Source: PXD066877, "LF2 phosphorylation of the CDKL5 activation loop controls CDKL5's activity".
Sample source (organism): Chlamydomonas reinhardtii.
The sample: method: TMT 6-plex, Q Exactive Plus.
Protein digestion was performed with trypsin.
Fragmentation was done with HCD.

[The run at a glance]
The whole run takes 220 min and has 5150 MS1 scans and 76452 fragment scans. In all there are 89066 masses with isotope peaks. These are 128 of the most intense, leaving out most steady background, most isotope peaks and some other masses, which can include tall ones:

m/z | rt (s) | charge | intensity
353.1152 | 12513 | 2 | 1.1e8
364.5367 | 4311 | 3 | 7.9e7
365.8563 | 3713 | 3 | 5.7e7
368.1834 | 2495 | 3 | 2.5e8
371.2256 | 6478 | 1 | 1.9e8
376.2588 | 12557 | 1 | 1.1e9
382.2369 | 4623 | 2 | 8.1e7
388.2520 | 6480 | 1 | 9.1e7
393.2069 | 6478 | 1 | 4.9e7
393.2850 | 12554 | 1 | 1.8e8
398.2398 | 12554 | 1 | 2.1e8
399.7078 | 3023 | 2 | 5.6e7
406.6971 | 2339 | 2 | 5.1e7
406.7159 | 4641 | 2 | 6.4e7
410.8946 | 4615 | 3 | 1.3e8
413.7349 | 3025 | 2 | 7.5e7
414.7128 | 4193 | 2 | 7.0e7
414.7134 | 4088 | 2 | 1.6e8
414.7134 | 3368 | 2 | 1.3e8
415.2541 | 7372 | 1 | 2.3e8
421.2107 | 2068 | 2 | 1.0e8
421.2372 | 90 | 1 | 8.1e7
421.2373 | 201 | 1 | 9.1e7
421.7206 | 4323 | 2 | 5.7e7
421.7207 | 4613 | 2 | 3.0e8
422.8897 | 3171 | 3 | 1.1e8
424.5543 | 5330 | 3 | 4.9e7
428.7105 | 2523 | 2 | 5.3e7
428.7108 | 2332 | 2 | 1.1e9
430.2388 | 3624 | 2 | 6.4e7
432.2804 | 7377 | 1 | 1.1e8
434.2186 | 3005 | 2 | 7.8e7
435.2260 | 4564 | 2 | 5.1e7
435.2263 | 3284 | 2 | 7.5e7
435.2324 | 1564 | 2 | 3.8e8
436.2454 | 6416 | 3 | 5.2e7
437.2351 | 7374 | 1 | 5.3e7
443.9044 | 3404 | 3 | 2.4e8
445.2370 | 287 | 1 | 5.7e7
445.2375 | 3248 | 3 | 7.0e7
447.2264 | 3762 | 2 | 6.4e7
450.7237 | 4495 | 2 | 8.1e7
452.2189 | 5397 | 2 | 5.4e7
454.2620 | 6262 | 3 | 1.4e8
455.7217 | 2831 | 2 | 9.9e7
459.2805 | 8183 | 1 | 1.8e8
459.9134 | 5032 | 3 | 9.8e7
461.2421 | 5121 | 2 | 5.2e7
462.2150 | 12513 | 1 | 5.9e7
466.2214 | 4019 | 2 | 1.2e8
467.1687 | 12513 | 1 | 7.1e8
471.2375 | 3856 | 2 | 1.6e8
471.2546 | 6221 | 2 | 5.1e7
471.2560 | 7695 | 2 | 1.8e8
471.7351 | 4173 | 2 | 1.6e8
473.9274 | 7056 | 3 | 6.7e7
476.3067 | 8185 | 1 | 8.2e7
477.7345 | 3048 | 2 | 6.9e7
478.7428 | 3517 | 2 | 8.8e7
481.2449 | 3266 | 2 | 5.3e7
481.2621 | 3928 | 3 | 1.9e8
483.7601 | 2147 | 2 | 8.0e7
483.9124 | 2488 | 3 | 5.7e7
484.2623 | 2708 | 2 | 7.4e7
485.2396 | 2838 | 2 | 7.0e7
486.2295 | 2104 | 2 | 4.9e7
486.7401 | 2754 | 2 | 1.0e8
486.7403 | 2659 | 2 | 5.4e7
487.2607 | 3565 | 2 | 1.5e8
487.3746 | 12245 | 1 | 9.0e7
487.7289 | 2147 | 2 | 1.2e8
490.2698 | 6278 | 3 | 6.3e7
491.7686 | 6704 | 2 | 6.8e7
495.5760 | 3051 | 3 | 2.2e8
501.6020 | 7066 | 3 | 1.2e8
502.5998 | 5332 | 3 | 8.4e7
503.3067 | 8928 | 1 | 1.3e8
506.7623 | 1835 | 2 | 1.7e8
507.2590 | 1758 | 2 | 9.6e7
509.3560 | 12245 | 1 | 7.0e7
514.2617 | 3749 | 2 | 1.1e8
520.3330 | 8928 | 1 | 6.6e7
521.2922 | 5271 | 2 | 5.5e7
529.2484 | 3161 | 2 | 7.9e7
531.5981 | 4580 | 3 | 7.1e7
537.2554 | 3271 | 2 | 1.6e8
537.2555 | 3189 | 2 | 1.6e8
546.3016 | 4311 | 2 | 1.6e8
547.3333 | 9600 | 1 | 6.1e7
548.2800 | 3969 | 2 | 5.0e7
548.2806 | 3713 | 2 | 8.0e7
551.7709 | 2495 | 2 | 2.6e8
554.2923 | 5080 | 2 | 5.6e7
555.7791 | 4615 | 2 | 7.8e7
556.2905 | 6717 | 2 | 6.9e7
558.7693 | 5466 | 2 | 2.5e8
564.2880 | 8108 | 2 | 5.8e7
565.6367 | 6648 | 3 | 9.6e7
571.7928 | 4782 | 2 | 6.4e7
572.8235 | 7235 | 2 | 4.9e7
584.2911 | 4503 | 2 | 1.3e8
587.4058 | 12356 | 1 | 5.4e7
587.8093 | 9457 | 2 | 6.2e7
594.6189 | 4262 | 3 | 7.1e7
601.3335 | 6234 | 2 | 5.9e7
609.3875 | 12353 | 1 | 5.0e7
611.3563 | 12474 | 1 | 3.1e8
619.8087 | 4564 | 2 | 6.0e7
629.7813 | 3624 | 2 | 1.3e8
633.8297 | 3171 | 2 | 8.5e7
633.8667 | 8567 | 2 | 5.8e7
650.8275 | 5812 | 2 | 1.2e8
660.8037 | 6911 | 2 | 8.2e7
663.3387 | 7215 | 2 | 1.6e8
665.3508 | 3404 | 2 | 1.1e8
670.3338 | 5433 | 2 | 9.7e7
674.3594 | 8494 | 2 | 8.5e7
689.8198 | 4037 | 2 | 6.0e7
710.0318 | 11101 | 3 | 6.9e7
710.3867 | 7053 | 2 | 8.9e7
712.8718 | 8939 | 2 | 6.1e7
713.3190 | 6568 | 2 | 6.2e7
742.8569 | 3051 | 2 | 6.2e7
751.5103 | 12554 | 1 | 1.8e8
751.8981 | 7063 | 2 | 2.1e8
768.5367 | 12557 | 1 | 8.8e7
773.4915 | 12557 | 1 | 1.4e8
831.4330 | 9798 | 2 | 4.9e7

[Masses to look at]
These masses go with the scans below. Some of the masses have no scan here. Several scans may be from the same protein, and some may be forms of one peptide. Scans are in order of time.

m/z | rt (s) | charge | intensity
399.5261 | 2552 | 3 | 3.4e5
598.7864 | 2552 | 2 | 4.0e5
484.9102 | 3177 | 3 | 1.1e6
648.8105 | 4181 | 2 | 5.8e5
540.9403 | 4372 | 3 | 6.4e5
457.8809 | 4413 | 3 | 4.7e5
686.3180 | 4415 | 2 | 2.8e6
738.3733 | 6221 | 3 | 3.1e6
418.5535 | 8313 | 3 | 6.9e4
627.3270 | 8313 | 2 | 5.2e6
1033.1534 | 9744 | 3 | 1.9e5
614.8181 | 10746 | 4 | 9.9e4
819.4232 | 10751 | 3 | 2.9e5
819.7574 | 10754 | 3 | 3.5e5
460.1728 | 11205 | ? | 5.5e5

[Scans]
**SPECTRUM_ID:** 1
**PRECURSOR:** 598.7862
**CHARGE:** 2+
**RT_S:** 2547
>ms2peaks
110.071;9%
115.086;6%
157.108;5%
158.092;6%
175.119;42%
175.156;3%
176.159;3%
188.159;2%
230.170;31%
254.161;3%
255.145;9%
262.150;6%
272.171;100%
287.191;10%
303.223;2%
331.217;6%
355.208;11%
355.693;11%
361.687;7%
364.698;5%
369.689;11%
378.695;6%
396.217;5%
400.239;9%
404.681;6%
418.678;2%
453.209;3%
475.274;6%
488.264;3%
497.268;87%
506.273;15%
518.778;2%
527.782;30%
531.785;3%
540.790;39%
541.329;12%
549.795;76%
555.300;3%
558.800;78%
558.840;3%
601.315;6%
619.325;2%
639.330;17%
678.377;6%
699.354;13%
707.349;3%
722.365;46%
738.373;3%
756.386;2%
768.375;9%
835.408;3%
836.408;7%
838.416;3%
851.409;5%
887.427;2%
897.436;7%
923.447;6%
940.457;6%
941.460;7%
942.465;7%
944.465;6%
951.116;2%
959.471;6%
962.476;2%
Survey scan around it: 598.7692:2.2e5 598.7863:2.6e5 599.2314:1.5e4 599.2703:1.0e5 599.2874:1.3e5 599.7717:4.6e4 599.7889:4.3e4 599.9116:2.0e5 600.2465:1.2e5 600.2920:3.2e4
Ions assigned: 549.80: precursor-H3PO4++ | 175.12: y1 | 230.17: cleaved tag | 699.35: y7 | 369.69: b6-H3PO4++ | 110.07: H immonium | 768.38: y8-H3PO4 | 400.24: b2-H3PO4 | 601.32: b5-H3PO4 | 262.15: y2 | 158.09: y1-NH3 | 331.22: b1 | 157.11: y1-H2O | 738.37: b6-H3PO4 | 555.30: y5 | 303.22: a1 | 418.68: b6++
Peptide: [TMT6plex]-TS[Phospho]GSGHVSR
Conf.: strong, 90%
Other candidates: [TMT6plex]-TSGS[Phospho]GHVSR - very weak, 10%
Too few site-determining ions to place the modification firmly.
Source protein: Uncharacterized protein (CHLRE_06g289600v5, A0A2K3DQB5)

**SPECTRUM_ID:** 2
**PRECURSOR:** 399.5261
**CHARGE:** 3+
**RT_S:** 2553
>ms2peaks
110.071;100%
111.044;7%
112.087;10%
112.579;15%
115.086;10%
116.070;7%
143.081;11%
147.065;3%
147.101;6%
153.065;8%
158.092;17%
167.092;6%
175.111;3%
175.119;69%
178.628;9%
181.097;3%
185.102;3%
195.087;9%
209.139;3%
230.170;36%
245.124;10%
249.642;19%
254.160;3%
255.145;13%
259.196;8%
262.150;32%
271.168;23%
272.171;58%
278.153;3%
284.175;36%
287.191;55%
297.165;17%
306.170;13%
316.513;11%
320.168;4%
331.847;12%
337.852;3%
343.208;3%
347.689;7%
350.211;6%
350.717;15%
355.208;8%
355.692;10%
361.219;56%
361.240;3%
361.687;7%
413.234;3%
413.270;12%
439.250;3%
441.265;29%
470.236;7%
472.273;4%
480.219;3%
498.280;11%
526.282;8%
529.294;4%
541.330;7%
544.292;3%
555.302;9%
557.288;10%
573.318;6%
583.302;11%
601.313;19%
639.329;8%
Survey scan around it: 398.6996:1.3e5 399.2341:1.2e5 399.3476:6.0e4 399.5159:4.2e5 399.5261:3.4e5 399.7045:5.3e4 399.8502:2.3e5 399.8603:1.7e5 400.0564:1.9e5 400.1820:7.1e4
Ions assigned: 110.07: H immonium | 175.12: y1 | 361.22: y3 | 230.17: cleaved tag | 262.15: y2 | 601.31: b5-H3PO4 | 249.64: y4++ | 158.09: y1-NH3 | 498.28: y4 | 112.09: R-NH3 immonium | 245.12: y2-NH3 | 555.30: y5 | 343.21: y3-H2O | 544.29: b4-H3PO4 | 278.15: y5++
Peptide: [TMT6plex]-TSGS[Phospho]GHVSR
Conf.: weak, 45%
Other candidates: [TMT6plex]-TS[Phospho]GSGHVSR - very weak, 30%; [TMT6plex]-T[Phospho]SGSGHVSR - very weak, 25%
Too few site-determining ions to place the modification firmly.
Source protein: Uncharacterized protein (CHLRE_06g289600v5, A0A2K3DQB5)

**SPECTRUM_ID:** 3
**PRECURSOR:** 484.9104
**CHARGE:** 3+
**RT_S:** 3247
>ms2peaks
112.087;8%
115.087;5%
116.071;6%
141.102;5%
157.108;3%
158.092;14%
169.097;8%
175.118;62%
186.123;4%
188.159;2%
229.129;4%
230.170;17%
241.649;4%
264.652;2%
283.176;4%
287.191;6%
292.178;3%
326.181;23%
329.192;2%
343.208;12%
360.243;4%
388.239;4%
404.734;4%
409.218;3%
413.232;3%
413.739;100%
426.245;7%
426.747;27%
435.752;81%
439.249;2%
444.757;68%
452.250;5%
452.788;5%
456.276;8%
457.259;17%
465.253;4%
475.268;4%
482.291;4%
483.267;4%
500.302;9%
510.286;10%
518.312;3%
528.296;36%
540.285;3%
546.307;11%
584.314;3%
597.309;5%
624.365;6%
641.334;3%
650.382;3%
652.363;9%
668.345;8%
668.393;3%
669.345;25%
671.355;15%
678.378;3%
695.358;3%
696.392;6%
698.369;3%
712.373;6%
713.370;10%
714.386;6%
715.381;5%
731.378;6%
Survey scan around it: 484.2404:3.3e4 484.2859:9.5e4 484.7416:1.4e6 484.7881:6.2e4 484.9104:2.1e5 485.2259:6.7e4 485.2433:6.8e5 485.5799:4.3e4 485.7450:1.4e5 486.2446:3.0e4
Ions assigned: 175.12: y1 | 230.17: cleaved tag | 158.09: y1-NH3 | 112.09: R-NH3 immonium | 668.35: y7-NH3 | 426.25: y4 | 452.25: precursor-H3PO4+++ | 465.25: b8-H3PO4++ | 292.18: b4-H3PO4++ | 157.11: y1-H2O | 584.31: y6 | 409.22: y4-NH3 | 329.19: y3
Peptide: [TMT6plex]-RAGS[Phospho]STSAPPGR
Conf.: moderate, 65%
Other candidates: [TMT6plex]-RAGSS[Phospho]TSAPPGR - very weak, 15%; [TMT6plex]-RAGSST[Phospho]SAPPGR - very weak, 10%
Too few site-determining ions to place the modification firmly.
Source protein: Uncharacterized protein (CHLRE_06g289600v5, A0A2K3DQB5)

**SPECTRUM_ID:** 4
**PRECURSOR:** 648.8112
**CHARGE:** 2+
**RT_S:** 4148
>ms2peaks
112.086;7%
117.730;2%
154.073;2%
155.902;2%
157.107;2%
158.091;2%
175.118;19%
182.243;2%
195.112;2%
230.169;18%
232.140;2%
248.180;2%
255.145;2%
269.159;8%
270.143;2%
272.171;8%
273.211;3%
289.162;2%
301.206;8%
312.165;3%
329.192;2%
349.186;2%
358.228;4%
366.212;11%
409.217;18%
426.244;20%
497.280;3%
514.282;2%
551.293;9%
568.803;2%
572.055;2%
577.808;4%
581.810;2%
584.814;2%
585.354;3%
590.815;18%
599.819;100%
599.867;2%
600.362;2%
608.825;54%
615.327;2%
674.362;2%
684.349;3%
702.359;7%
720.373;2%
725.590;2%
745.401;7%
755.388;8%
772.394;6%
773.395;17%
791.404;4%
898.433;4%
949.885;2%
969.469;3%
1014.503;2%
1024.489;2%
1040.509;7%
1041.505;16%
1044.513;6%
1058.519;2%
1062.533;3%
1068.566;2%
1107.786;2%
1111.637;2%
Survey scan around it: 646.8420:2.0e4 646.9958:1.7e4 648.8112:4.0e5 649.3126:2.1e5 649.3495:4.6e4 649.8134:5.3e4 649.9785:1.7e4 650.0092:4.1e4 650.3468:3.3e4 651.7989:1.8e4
Ions assigned: 599.82: precursor-H3PO4++ | 426.24: y4 | 175.12: y1 | 409.22: y4-NH3 | 230.17: cleaved tag | 773.40: b7-H3PO4 | 301.21: b1 | 112.09: R-NH3 immonium | 702.36: b6-H3PO4 | 772.39: y8 | 358.23: b2 | 898.43: y10-H3PO4 | 273.21: a1 | 312.17: y3-NH3 | 497.28: y5 | 615.33: b5-H3PO4 | 158.09: y1-NH3 | 157.11: y1-H2O | 514.28: b4-H3PO4 | 329.19: y3 | 232.14: y2 | 195.11: PP internal
Peptide: [TMT6plex]-AGS[Phospho]STSAPPGR
Conf.: strong, 95%
Source protein: Uncharacterized protein (CHLRE_06g289600v5, A0A2K3DQB5)

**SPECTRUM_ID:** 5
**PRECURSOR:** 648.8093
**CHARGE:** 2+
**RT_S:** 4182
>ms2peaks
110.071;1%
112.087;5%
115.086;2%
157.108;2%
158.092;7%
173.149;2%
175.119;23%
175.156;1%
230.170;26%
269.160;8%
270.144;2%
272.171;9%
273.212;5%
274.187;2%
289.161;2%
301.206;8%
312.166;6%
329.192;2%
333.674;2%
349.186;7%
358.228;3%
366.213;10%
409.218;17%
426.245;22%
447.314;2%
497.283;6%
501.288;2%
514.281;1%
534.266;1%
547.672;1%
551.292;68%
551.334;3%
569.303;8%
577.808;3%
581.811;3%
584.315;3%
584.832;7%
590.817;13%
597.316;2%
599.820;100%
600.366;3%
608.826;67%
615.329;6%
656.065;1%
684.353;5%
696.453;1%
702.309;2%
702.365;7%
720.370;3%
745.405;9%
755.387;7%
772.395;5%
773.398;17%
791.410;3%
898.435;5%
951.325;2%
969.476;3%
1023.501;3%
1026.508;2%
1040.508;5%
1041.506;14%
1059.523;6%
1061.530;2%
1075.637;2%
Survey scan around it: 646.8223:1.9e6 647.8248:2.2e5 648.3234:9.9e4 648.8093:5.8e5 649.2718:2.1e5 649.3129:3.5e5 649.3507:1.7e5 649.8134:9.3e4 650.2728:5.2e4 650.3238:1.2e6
The same precursor as scan 4. Recurring here: that scan's b1, b2, y1, y3, y4, y5 and y8.
Ions assigned: 599.82: precursor-H3PO4++ | 230.17: cleaved tag | 175.12: y1 | 426.25: y4 | 409.22: y4-NH3 | 773.40: b7-H3PO4 | 301.21: b1 | 702.37: b6-H3PO4 | 158.09: y1-NH3 | 312.17: y3-NH3 | 497.28: y5 | 615.33: b5-H3PO4 | 273.21: a1 | 112.09: R-NH3 immonium | 898.44: y10-H3PO4 | 772.40: y8 | 358.23: b2 | 584.32: y6 | 329.19: y3 | 157.11: y1-H2O | 514.28: b4-H3PO4
Peptide: [TMT6plex]-AGS[Phospho]STSAPPGR
Conf.: strong, 95%
Source protein: Uncharacterized protein (CHLRE_06g289600v5, A0A2K3DQB5)

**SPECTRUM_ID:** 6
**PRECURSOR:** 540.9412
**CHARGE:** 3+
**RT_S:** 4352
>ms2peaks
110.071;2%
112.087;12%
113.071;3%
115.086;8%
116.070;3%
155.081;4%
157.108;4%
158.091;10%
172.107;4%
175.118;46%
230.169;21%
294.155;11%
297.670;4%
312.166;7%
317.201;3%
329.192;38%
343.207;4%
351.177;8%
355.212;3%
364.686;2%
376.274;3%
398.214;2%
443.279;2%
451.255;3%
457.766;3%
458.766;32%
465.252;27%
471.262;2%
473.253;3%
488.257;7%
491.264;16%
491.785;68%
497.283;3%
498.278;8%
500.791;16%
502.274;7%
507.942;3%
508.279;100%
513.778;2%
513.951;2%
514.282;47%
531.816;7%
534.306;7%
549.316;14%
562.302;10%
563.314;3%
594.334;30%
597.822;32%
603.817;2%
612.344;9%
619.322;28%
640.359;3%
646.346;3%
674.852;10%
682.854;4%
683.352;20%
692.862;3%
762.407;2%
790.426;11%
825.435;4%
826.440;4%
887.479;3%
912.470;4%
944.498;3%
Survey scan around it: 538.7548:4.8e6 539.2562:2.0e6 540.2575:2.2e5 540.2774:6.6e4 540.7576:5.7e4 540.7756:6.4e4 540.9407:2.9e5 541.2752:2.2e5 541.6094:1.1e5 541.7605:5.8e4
Ions assigned: 508.28: precursor-H3PO4+++ | 175.12: y1 | 329.19: y3 | 597.82: b11-H3PO4++ | 594.33: y6-H3PO4 | 619.32: b5 | 465.25: b8++ | 230.17: cleaved tag | 491.26: b3 | 112.09: R-NH3 immonium | 158.09: y1-NH3 | 562.30: b4 | 312.17: y3-NH3 | 534.31: a4 | 155.08: GP internal | 297.67: y6-H3PO4++ | 157.11: y1-H2O | 912.47: b8-NH3 | 473.25: b3-H2O | 317.20: b1 | 563.31: b10++ | 497.28: y5-H3PO4 | 646.35: b12-H3PO4++ | 398.21: y4-H3PO4 | 603.82: y13-H3PO4++ | 513.78: b9++
Peptide: [TMT6plex]-SSSAGPGRPVS[Phospho]PGR
Conf.: very strong, 99%
Source protein: Uncharacterized protein (CHLRE_06g289600v5, A0A2K3DQB5)

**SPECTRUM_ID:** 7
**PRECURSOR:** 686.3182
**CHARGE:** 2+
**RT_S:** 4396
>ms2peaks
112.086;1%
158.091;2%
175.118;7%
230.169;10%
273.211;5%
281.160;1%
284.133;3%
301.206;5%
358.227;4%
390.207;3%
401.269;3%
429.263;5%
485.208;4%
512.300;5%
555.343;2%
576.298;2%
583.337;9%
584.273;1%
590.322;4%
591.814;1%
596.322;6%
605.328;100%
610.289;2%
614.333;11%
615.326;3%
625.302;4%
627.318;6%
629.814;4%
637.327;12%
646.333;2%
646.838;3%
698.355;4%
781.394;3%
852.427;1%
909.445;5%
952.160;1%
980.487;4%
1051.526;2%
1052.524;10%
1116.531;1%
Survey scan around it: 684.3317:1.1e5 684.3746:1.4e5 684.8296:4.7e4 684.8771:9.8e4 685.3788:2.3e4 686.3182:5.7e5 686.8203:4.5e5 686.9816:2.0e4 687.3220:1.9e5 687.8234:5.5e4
Ions assigned: 637.33: precursor-H3PO4++ | 230.17: cleaved tag | 583.34: b5-CH4SO | 175.12: y1 | 627.32: y7-H3PO4 | 429.26: b3 | 301.21: b1 | 273.21: a1 | 512.30: b4-CH4SO | 358.23: b2 | 698.36: y8-H3PO4 | 390.21: y4 | 401.27: a3 | 576.30: b4 | 158.09: y1-NH3 | 112.09: R-NH3 immonium
Peptide: [TMT6plex]-AGAM[Oxidation]APAS[Phospho]AGSR
Conf.: strong, 95%
Other candidates: [TMT6plex]-AGAM[Oxidation]APASAGS[Phospho]R - very weak, 5%
Too few site-determining ions to place the modification firmly.
Source protein: Uncharacterized protein (CHLRE_06g289600v5, A0A2K3DQB5)

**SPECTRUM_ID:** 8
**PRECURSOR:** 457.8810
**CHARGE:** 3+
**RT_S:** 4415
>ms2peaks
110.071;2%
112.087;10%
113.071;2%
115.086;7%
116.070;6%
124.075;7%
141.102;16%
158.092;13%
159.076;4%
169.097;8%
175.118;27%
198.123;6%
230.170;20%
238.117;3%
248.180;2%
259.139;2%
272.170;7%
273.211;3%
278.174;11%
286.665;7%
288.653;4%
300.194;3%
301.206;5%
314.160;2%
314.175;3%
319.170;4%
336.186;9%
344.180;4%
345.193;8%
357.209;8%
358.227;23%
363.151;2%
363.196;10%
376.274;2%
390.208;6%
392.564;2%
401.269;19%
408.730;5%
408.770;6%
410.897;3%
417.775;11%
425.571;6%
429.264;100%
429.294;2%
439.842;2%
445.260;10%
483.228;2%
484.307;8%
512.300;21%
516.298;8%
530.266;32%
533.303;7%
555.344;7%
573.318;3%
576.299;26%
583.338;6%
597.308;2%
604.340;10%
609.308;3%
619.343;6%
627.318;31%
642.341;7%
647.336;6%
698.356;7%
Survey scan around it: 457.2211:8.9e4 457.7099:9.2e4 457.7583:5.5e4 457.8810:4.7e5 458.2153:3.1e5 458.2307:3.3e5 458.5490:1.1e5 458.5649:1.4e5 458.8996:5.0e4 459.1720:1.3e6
Same neutral mass as scan 7, in a different charge state and at about the same time. The peaks in common include scan 7's b1, b2, b3, b4, y1 and y4.
Ions assigned: 429.26: b3 | 530.27: y6-H3PO4 | 627.32: y7-H3PO4 | 175.12: y1 | 576.30: b4 | 358.23: b2 | 512.30: b4-CH4SO | 230.17: cleaved tag | 401.27: a3 | 141.10: AP-CO internal | 158.09: y1-NH3 | 112.09: R-NH3 immonium | 169.10: AP internal | 698.36: y8-H3PO4 | 619.34: a5 | 583.34: b5-CH4SO | 647.34: b5 | 390.21: y4 | 301.21: b1 | 319.17: y3 | 273.21: a1 | 363.15: y7++ | 314.16: y7-H3PO4++
Peptide: [TMT6plex]-AGAM[Oxidation]APAS[Phospho]AGSR
Conf.: very strong, 99%
Source protein: Uncharacterized protein (CHLRE_06g289600v5, A0A2K3DQB5)

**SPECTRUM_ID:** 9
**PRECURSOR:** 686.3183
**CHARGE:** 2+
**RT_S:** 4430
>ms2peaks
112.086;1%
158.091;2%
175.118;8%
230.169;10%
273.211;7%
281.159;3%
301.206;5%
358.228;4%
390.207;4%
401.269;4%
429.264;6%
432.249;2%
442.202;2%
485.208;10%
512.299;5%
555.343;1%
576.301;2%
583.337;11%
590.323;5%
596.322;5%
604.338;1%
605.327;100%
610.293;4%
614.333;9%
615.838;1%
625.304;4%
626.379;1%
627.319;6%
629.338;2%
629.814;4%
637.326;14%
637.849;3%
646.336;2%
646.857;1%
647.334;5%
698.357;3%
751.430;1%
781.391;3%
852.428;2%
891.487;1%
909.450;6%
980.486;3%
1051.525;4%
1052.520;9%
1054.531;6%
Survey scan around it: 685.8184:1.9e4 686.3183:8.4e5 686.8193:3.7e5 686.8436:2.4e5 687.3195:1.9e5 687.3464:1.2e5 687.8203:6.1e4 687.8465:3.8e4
The same precursor as scan 7. The peaks in common include that scan's b1, b2, b3, b4, y1 and y4.
Ions assigned: 637.33: precursor-H3PO4++ | 583.34: b5-CH4SO | 230.17: cleaved tag | 175.12: y1 | 273.21: a1 | 627.32: y7-H3PO4 | 429.26: b3 | 301.21: b1 | 512.30: b4-CH4SO | 647.33: b5 | 358.23: b2 | 390.21: y4 | 401.27: a3 | 698.36: y8-H3PO4 | 158.09: y1-NH3 | 576.30: b4 | 751.43: b7-CH4SO | 112.09: R-NH3 immonium
Peptide: [TMT6plex]-AGAM[Oxidation]APAS[Phospho]AGSR
Conf.: strong, 90%
Other candidates: [TMT6plex]-AGAM[Oxidation]APASAGS[Phospho]R - very weak, 5%
Too few site-determining ions to place the modification firmly.
Source protein: Uncharacterized protein (CHLRE_06g289600v5, A0A2K3DQB5)

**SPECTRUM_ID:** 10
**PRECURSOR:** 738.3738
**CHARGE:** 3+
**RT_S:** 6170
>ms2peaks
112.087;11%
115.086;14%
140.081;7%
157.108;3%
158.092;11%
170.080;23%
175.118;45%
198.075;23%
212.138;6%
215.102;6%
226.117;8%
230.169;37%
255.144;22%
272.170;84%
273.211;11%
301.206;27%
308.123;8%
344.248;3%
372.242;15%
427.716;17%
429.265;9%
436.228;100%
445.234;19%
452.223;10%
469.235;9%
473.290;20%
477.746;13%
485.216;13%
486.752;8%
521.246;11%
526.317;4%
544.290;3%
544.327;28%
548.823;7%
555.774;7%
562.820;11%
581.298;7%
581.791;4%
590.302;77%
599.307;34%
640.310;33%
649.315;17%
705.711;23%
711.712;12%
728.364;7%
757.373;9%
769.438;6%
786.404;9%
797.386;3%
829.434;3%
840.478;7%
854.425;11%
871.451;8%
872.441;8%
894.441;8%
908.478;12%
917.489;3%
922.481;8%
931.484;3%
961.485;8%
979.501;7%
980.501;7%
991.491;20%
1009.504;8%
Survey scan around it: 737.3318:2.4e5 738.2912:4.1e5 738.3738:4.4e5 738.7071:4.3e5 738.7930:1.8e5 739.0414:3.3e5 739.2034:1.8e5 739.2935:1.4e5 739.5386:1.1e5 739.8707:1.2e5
Ions assigned: 272.17: y2 | 175.12: y1 | 230.17: cleaved tag | 544.33: b4 | 301.21: b1 | 705.71: precursor-H3PO4+++ | 255.14: y2-NH3 | 473.29: b3 | 991.49: y11-H3PO4 | 372.24: b2 | 562.82: b10++ | 158.09: y1-NH3 | 112.09: R-NH3 immonium | 273.21: a1 | 786.40: y17-H3PO4++ | 922.48: b19-H3PO4++ | 894.44: y10-H3PO4 | 226.12: PAG internal | 872.44: y19-H3PO4++ | 840.48: b8 | 728.36: y8 | 769.44: b7 | 526.32: b4-H2O | 157.11: y1-H2O | 797.39: y9-H3PO4 | 344.25: a2
Peptide: [TMT6plex]-AATAPAGAQRPPS[Phospho]AAAGGEPR
Conf.: very strong, 99%
Source protein: Uncharacterized protein (CHLRE_06g289600v5, A0A2K3DQB5)

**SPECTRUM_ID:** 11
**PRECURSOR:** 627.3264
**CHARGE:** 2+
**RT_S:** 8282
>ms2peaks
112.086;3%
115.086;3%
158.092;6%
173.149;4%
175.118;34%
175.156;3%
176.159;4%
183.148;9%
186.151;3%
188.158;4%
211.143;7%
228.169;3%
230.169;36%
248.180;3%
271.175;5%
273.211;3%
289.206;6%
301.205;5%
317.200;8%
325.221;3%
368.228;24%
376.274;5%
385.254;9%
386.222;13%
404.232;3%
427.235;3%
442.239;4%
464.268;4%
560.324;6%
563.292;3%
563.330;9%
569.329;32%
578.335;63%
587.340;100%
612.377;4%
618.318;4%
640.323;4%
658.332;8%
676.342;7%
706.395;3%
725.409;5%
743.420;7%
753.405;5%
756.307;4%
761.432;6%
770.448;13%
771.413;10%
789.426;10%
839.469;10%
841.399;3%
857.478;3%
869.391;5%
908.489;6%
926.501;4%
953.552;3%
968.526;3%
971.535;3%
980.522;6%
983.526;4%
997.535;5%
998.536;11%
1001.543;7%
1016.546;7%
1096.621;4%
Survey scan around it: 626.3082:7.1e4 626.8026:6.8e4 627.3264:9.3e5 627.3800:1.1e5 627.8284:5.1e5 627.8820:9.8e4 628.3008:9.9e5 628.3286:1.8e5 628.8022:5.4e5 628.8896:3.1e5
Ions assigned: 578.34: precursor-H3PO4++ | 230.17: cleaved tag | 175.12: y1 | 368.23: y3-NH3 | 386.22: b2-H3PO4 | 770.45: y8 | 771.41: b7-H3PO4 | 839.47: y9-H3PO4 | 385.25: y3 | 658.33: b6-H3PO4 | 317.20: b1 | 289.21: a1 | 158.09: y1-NH3 | 869.39: b7 | 271.18: y2-NH3 | 612.38: y6 | 618.32: precursor-H2O++ | 756.31: b6 | 841.40: a7 | 112.09: R-NH3 immonium
Peptide: [TMT6plex]-SS[Phospho]GTGGLPLR
Conf.: moderate, 80%
Other candidates: [TMT6plex]-SSGT[Phospho]GGLPLR - very weak, 10%; [TMT6plex]-S[Phospho]SGTGGLPLR - very weak, 5%
Too few site-determining ions to place the modification firmly.
Source protein: Uncharacterized protein (CHLRE_06g289600v5, A0A2K3DQB5)

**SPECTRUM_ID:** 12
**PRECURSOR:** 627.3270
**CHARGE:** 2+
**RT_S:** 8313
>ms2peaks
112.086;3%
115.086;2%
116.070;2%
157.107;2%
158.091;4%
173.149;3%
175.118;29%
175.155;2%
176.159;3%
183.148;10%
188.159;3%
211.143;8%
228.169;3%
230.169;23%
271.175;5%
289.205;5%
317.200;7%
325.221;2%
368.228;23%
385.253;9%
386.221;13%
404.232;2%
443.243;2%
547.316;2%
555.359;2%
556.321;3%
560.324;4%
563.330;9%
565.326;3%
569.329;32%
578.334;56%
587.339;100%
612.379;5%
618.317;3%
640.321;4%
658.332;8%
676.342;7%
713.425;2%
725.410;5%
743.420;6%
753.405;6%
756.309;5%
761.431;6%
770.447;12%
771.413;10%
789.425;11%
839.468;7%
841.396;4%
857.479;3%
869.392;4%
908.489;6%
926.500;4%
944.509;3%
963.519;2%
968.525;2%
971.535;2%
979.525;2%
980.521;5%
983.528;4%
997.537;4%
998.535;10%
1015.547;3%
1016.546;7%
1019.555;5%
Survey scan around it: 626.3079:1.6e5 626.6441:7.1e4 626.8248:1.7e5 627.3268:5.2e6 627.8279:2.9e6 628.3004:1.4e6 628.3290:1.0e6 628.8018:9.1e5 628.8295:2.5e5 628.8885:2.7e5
Ions assigned: 578.33: precursor-H3PO4++ | 175.12: y1 | 368.23: y3-NH3 | 230.17: cleaved tag | 386.22: b2-H3PO4 | 770.45: y8 | 771.41: b7-H3PO4 | 385.25: y3 | 658.33: b6-H3PO4 | 317.20: b1 | 839.47: y9-H3PO4 | 271.18: y2-NH3 | 289.21: a1 | 756.31: b6 | 612.38: y6 | 869.39: b7 | 158.09: y1-NH3 | 841.40: a7 | 618.32: precursor-H2O++ | 112.09: R-NH3 immonium | 713.43: y7 | 157.11: y1-H2O | 555.36: y5 | 443.24: b3-H3PO4
Peptide: [TMT6plex]-SS[Phospho]GTGGLPLR
Conf.: strong, 90%
Other candidates: [TMT6plex]-S[Phospho]SGTGGLPLR - very weak, 5%
Too few site-determining ions to place the modification firmly.
Source protein: Uncharacterized protein (CHLRE_06g289600v5, A0A2K3DQB5)

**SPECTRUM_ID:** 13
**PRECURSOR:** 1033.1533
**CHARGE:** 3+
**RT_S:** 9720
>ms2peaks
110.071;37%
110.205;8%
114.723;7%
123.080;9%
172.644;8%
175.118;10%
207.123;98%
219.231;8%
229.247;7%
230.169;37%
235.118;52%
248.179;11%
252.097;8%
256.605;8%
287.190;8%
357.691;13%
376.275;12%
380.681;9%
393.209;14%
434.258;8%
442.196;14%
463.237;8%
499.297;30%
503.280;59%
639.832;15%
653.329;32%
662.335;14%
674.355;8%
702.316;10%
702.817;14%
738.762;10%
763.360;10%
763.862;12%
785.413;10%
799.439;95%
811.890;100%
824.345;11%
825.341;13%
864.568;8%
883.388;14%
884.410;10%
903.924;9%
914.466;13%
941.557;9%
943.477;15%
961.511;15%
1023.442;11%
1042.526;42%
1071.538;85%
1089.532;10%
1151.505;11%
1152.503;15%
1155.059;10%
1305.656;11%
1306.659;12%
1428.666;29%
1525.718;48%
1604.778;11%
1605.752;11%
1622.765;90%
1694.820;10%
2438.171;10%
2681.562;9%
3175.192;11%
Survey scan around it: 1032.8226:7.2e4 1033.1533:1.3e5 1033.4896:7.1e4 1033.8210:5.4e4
Ions assigned: 811.89: y18++ | 207.12: PH-CO internal | 799.44: y9 | 1622.77: y18 | 1071.54: b10-H3PO4 | 503.28: b3-H3PO4 | 235.12: PH internal | 1525.72: y17 | 1042.53: y12 | 230.17: cleaved tag | 110.07: H immonium | 653.33: b12-H3PO4++ | 499.30: y5 | 1428.67: y16 | 943.48: b9-H3PO4 | 1152.50: b10-H2O isotope | 883.39: b7 | 702.82: b12++ isotope | 914.47: y10 | 763.86: y17++ isotope | 1306.66: b12-H3PO4 isotope | 1023.44: b9-H2O | 1151.51: b10-H2O | 1305.66: b12-H3PO4 | 1605.75: y18-NH3 | 702.32: b12++ | 763.36: y17++ | 175.12: y1 | 785.41: b7-H3PO4 | 287.19: b1 | 434.26: b2
Peptide: [TMT6plex]-GFS[Phospho]GPGAASQPHAPPGEAEGADATGAPGGLR with an M+1 precursor
Conf.: very strong, 99%
Source protein: Uncharacterized protein (CHLRE_06g289600v5, A0A2K3DQB5)

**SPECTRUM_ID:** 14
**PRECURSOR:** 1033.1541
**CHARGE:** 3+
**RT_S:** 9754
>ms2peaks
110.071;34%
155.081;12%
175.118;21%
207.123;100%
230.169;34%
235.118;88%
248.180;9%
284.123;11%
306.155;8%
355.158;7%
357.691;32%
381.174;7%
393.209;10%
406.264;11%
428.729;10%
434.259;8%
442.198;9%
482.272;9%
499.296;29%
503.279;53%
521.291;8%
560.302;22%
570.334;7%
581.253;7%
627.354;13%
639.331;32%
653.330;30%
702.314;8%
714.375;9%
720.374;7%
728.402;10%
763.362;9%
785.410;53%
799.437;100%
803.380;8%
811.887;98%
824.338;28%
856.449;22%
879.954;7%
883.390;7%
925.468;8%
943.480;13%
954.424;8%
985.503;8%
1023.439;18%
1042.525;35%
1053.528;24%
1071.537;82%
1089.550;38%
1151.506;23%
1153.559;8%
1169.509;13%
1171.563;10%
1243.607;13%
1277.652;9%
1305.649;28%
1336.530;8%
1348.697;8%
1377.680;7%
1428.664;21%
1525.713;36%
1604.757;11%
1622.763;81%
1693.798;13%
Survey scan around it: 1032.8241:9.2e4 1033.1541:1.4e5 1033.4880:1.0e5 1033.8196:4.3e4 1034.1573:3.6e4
Ions assigned: 799.44: y9 | 207.12: PH-CO internal | 811.89: y18++ | 235.12: PH internal | 1071.54: b10-H3PO4 | 1622.76: y18 | 785.41: b7-H3PO4 | 503.28: b3-H3PO4 | 1525.71: y17 | 1042.53: y12 | 230.17: cleaved tag | 110.07: H immonium | 653.33: b12-H3PO4++ | 499.30: y5 | 1305.65: b12-H3PO4 | 1151.51: b10-H2O | 856.45: b8-H3PO4 | 560.30: b4-H3PO4 | 1428.66: y16 | 175.12: y1 | 1023.44: b9-H2O | 1693.80: y19 | 627.35: y7 | 943.48: b9-H3PO4 | 1169.51: b10 | 155.08: GP internal | 1604.76: y18-H2O | 284.12: PGE internal | 406.26: a2 | 1171.56: y13 | 728.40: y8 | 763.36: y17++ | 482.27: y5-NH3 | 714.38: b6-H3PO4 | 306.16: PHA internal | 702.31: b12++ | 954.42: b8 | 985.50: y11 | 803.38: y18-NH3++ | 1153.56: y13-H2O | 434.26: b2 | 883.39: b7 | 381.17: PPGE internal | 570.33: y6 | 581.25: PPGEAE internal | 355.16: PGEA internal
Peptide: [TMT6plex]-GFS[Phospho]GPGAASQPHAPPGEAEGADATGAPGGLR with an M+1 precursor
Conf.: very strong, 99%
Source protein: Uncharacterized protein (CHLRE_06g289600v5, A0A2K3DQB5)

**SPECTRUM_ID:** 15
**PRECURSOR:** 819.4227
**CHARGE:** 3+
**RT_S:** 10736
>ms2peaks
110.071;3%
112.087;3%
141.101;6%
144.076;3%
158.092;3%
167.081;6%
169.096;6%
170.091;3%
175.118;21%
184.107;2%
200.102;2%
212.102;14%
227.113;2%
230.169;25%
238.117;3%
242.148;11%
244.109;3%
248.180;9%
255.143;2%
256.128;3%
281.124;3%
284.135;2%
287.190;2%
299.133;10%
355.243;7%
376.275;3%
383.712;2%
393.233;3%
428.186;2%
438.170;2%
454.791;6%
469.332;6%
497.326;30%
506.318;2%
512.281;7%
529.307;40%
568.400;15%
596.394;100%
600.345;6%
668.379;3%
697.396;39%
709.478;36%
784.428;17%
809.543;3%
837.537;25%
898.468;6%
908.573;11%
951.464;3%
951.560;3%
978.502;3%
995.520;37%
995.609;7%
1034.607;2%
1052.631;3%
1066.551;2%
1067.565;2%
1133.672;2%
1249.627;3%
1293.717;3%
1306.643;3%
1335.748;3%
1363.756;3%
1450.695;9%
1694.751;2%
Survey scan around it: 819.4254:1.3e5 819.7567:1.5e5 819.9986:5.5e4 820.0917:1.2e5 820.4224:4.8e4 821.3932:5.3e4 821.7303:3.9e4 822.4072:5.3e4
Ions assigned: 596.39: b4 | 529.31: y5 | 697.40: y7 | 995.52: y10 | 709.48: b5 | 497.33: b3 | 230.17: cleaved tag | 837.54: b6 | 175.12: y1 | 784.43: y8 | 568.40: a4 | 212.10: PN internal | 908.57: b7 | 242.15: IQ internal | 299.13: PNS internal | 1450.70: y17-H3PO4 | 512.28: y5-NH3 | 995.61: b8 | 469.33: a3 | 600.35: y6 | 169.10: AP internal | 898.47: y9 | 141.10: AP-CO internal | 1306.64: y15-H3PO4 | 978.50: y10-NH3 | 1249.63: y14-H3PO4 | 238.12: SPA-H2O internal | 809.54: a6 | 256.13: SPA internal | 281.12: PNS-H2O internal | 1363.76: b14-H3PO4 | 158.09: y1-NH3 | 112.09: R-NH3 immonium | 1052.63: b9 | 184.11: PN-CO internal | 287.19: b1 | 1066.55: y11 | 383.71: y8-H2O++ | 1034.61: b9-H2O | 200.10: QA internal
Peptide: [TMT6plex]-GPLVIQASGGGGS[Phospho]APNSPAPGTVR
Conf.: very strong, 99%
Source protein: Uncharacterized protein (CHLRE_06g289600v5, A0A2K3DQB5)

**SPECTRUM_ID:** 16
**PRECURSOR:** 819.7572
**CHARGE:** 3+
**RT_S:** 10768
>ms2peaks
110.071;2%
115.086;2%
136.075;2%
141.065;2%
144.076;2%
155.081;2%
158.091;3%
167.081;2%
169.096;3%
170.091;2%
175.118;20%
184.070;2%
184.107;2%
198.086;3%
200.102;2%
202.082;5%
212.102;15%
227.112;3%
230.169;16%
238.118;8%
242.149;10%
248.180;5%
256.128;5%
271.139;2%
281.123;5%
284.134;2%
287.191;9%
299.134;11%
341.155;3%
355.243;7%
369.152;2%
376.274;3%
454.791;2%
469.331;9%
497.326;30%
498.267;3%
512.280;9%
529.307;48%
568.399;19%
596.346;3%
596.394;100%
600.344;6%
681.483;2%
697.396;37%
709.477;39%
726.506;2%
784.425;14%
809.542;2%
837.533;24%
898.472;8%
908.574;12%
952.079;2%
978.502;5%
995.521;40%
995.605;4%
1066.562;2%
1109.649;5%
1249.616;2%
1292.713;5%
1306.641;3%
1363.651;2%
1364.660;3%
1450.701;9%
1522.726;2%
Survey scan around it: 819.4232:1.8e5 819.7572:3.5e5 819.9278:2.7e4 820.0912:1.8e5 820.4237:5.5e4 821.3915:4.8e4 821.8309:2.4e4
Ions assigned: 596.39: b4 | 529.31: y5 | 995.52: y10 | 709.48: b5 | 697.40: y7 | 497.33: b3 | 837.53: b6 | 175.12: y1 | 568.40: a4 | 230.17: cleaved tag | 212.10: PN internal | 784.43: y8 | 908.57: b7 | 299.13: PNS internal | 242.15: IQ internal | 512.28: y5-NH3 | 1450.70: y17-H3PO4 | 287.19: b1 | 469.33: a3 | 238.12: SPA-H2O internal | 898.47: y9 | 600.34: y6 | 281.12: PNS-H2O internal | 256.13: SPA internal | 978.50: y10-NH3 | 1109.65: b10 | 202.08: NS internal | 1292.71: b13-H3PO4 | 995.61: b8 | 169.10: AP internal | 498.27: y10++ | 1306.64: y15-H3PO4 | 158.09: y1-NH3 | 1066.56: y11 | 1249.62: y14-H3PO4 | 200.10: QA internal | 809.54: a6 | 155.08: PG internal | 681.48: a5 | 184.07: NS-H2O internal | 184.11: PN-CO internal
Peptide: [TMT6plex]-GPLVIQASGGGGS[Phospho]APNSPAPGTVR with an M+1 precursor
Conf.: very strong, 99%
Source protein: Uncharacterized protein (CHLRE_06g289600v5, A0A2K3DQB5)

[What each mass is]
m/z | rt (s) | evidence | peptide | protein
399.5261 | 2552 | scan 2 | [TMT6plex]-TSGS[Phospho]GHVSR (site uncertain) | Uncharacterized protein (A0A2K3DQB5)
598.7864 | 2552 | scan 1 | [TMT6plex]-TS[Phospho]GSGHVSR (site uncertain) | Uncharacterized protein (A0A2K3DQB5)
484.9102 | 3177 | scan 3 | [TMT6plex]-RAGS[Phospho]STSAPPGR (site uncertain) | Uncharacterized protein (A0A2K3DQB5)
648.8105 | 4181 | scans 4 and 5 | [TMT6plex]-AGS[Phospho]STSAPPGR | Uncharacterized protein (A0A2K3DQB5)
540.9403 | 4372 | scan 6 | [TMT6plex]-SSSAGPGRPVS[Phospho]PGR | Uncharacterized protein (A0A2K3DQB5)
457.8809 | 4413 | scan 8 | [TMT6plex]-AGAM[Oxidation]APAS[Phospho]AGSR | Uncharacterized protein (A0A2K3DQB5)
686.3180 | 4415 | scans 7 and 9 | [TMT6plex]-AGAM[Oxidation]APAS[Phospho]AGSR (site uncertain) | Uncharacterized protein (A0A2K3DQB5)
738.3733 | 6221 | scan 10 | [TMT6plex]-AATAPAGAQRPPS[Phospho]AAAGGEPR | Uncharacterized protein (A0A2K3DQB5)
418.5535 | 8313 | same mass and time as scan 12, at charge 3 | [TMT6plex]-SS[Phospho]GTGGLPLR (site uncertain) | Uncharacterized protein (A0A2K3DQB5)
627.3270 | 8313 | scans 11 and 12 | [TMT6plex]-SS[Phospho]GTGGLPLR (site uncertain) | Uncharacterized protein (A0A2K3DQB5)
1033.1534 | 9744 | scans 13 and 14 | [TMT6plex]-GFS[Phospho]GPGAASQPHAPPGEAEGADATGAPGGLR with an M+1 precursor | Uncharacterized protein (A0A2K3DQB5)
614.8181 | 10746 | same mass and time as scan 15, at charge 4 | [TMT6plex]-GPLVIQASGGGGS[Phospho]APNSPAPGTVR | Uncharacterized protein (A0A2K3DQB5)
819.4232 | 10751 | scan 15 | [TMT6plex]-GPLVIQASGGGGS[Phospho]APNSPAPGTVR | Uncharacterized protein (A0A2K3DQB5)
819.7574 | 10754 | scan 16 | [TMT6plex]-GPLVIQASGGGGS[Phospho]APNSPAPGTVR with an M+1 precursor | Uncharacterized protein (A0A2K3DQB5)
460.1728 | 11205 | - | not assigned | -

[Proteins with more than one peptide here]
- Scans 1, 2, 3, 4, 5, 6, 7, 8, 9, 10, 11, 12, 13, 14, 15 and 16: 9 peptides of Uncharacterized protein (CHLRE_06g289600v5, A0A2K3DQB5). These scans cover residues 1093-1106, 1110-1119, 1177-1185, 1335-1346, 1363-1393, 1497-1508, 1751-1774 and 1776-1796 of its 1851 residues.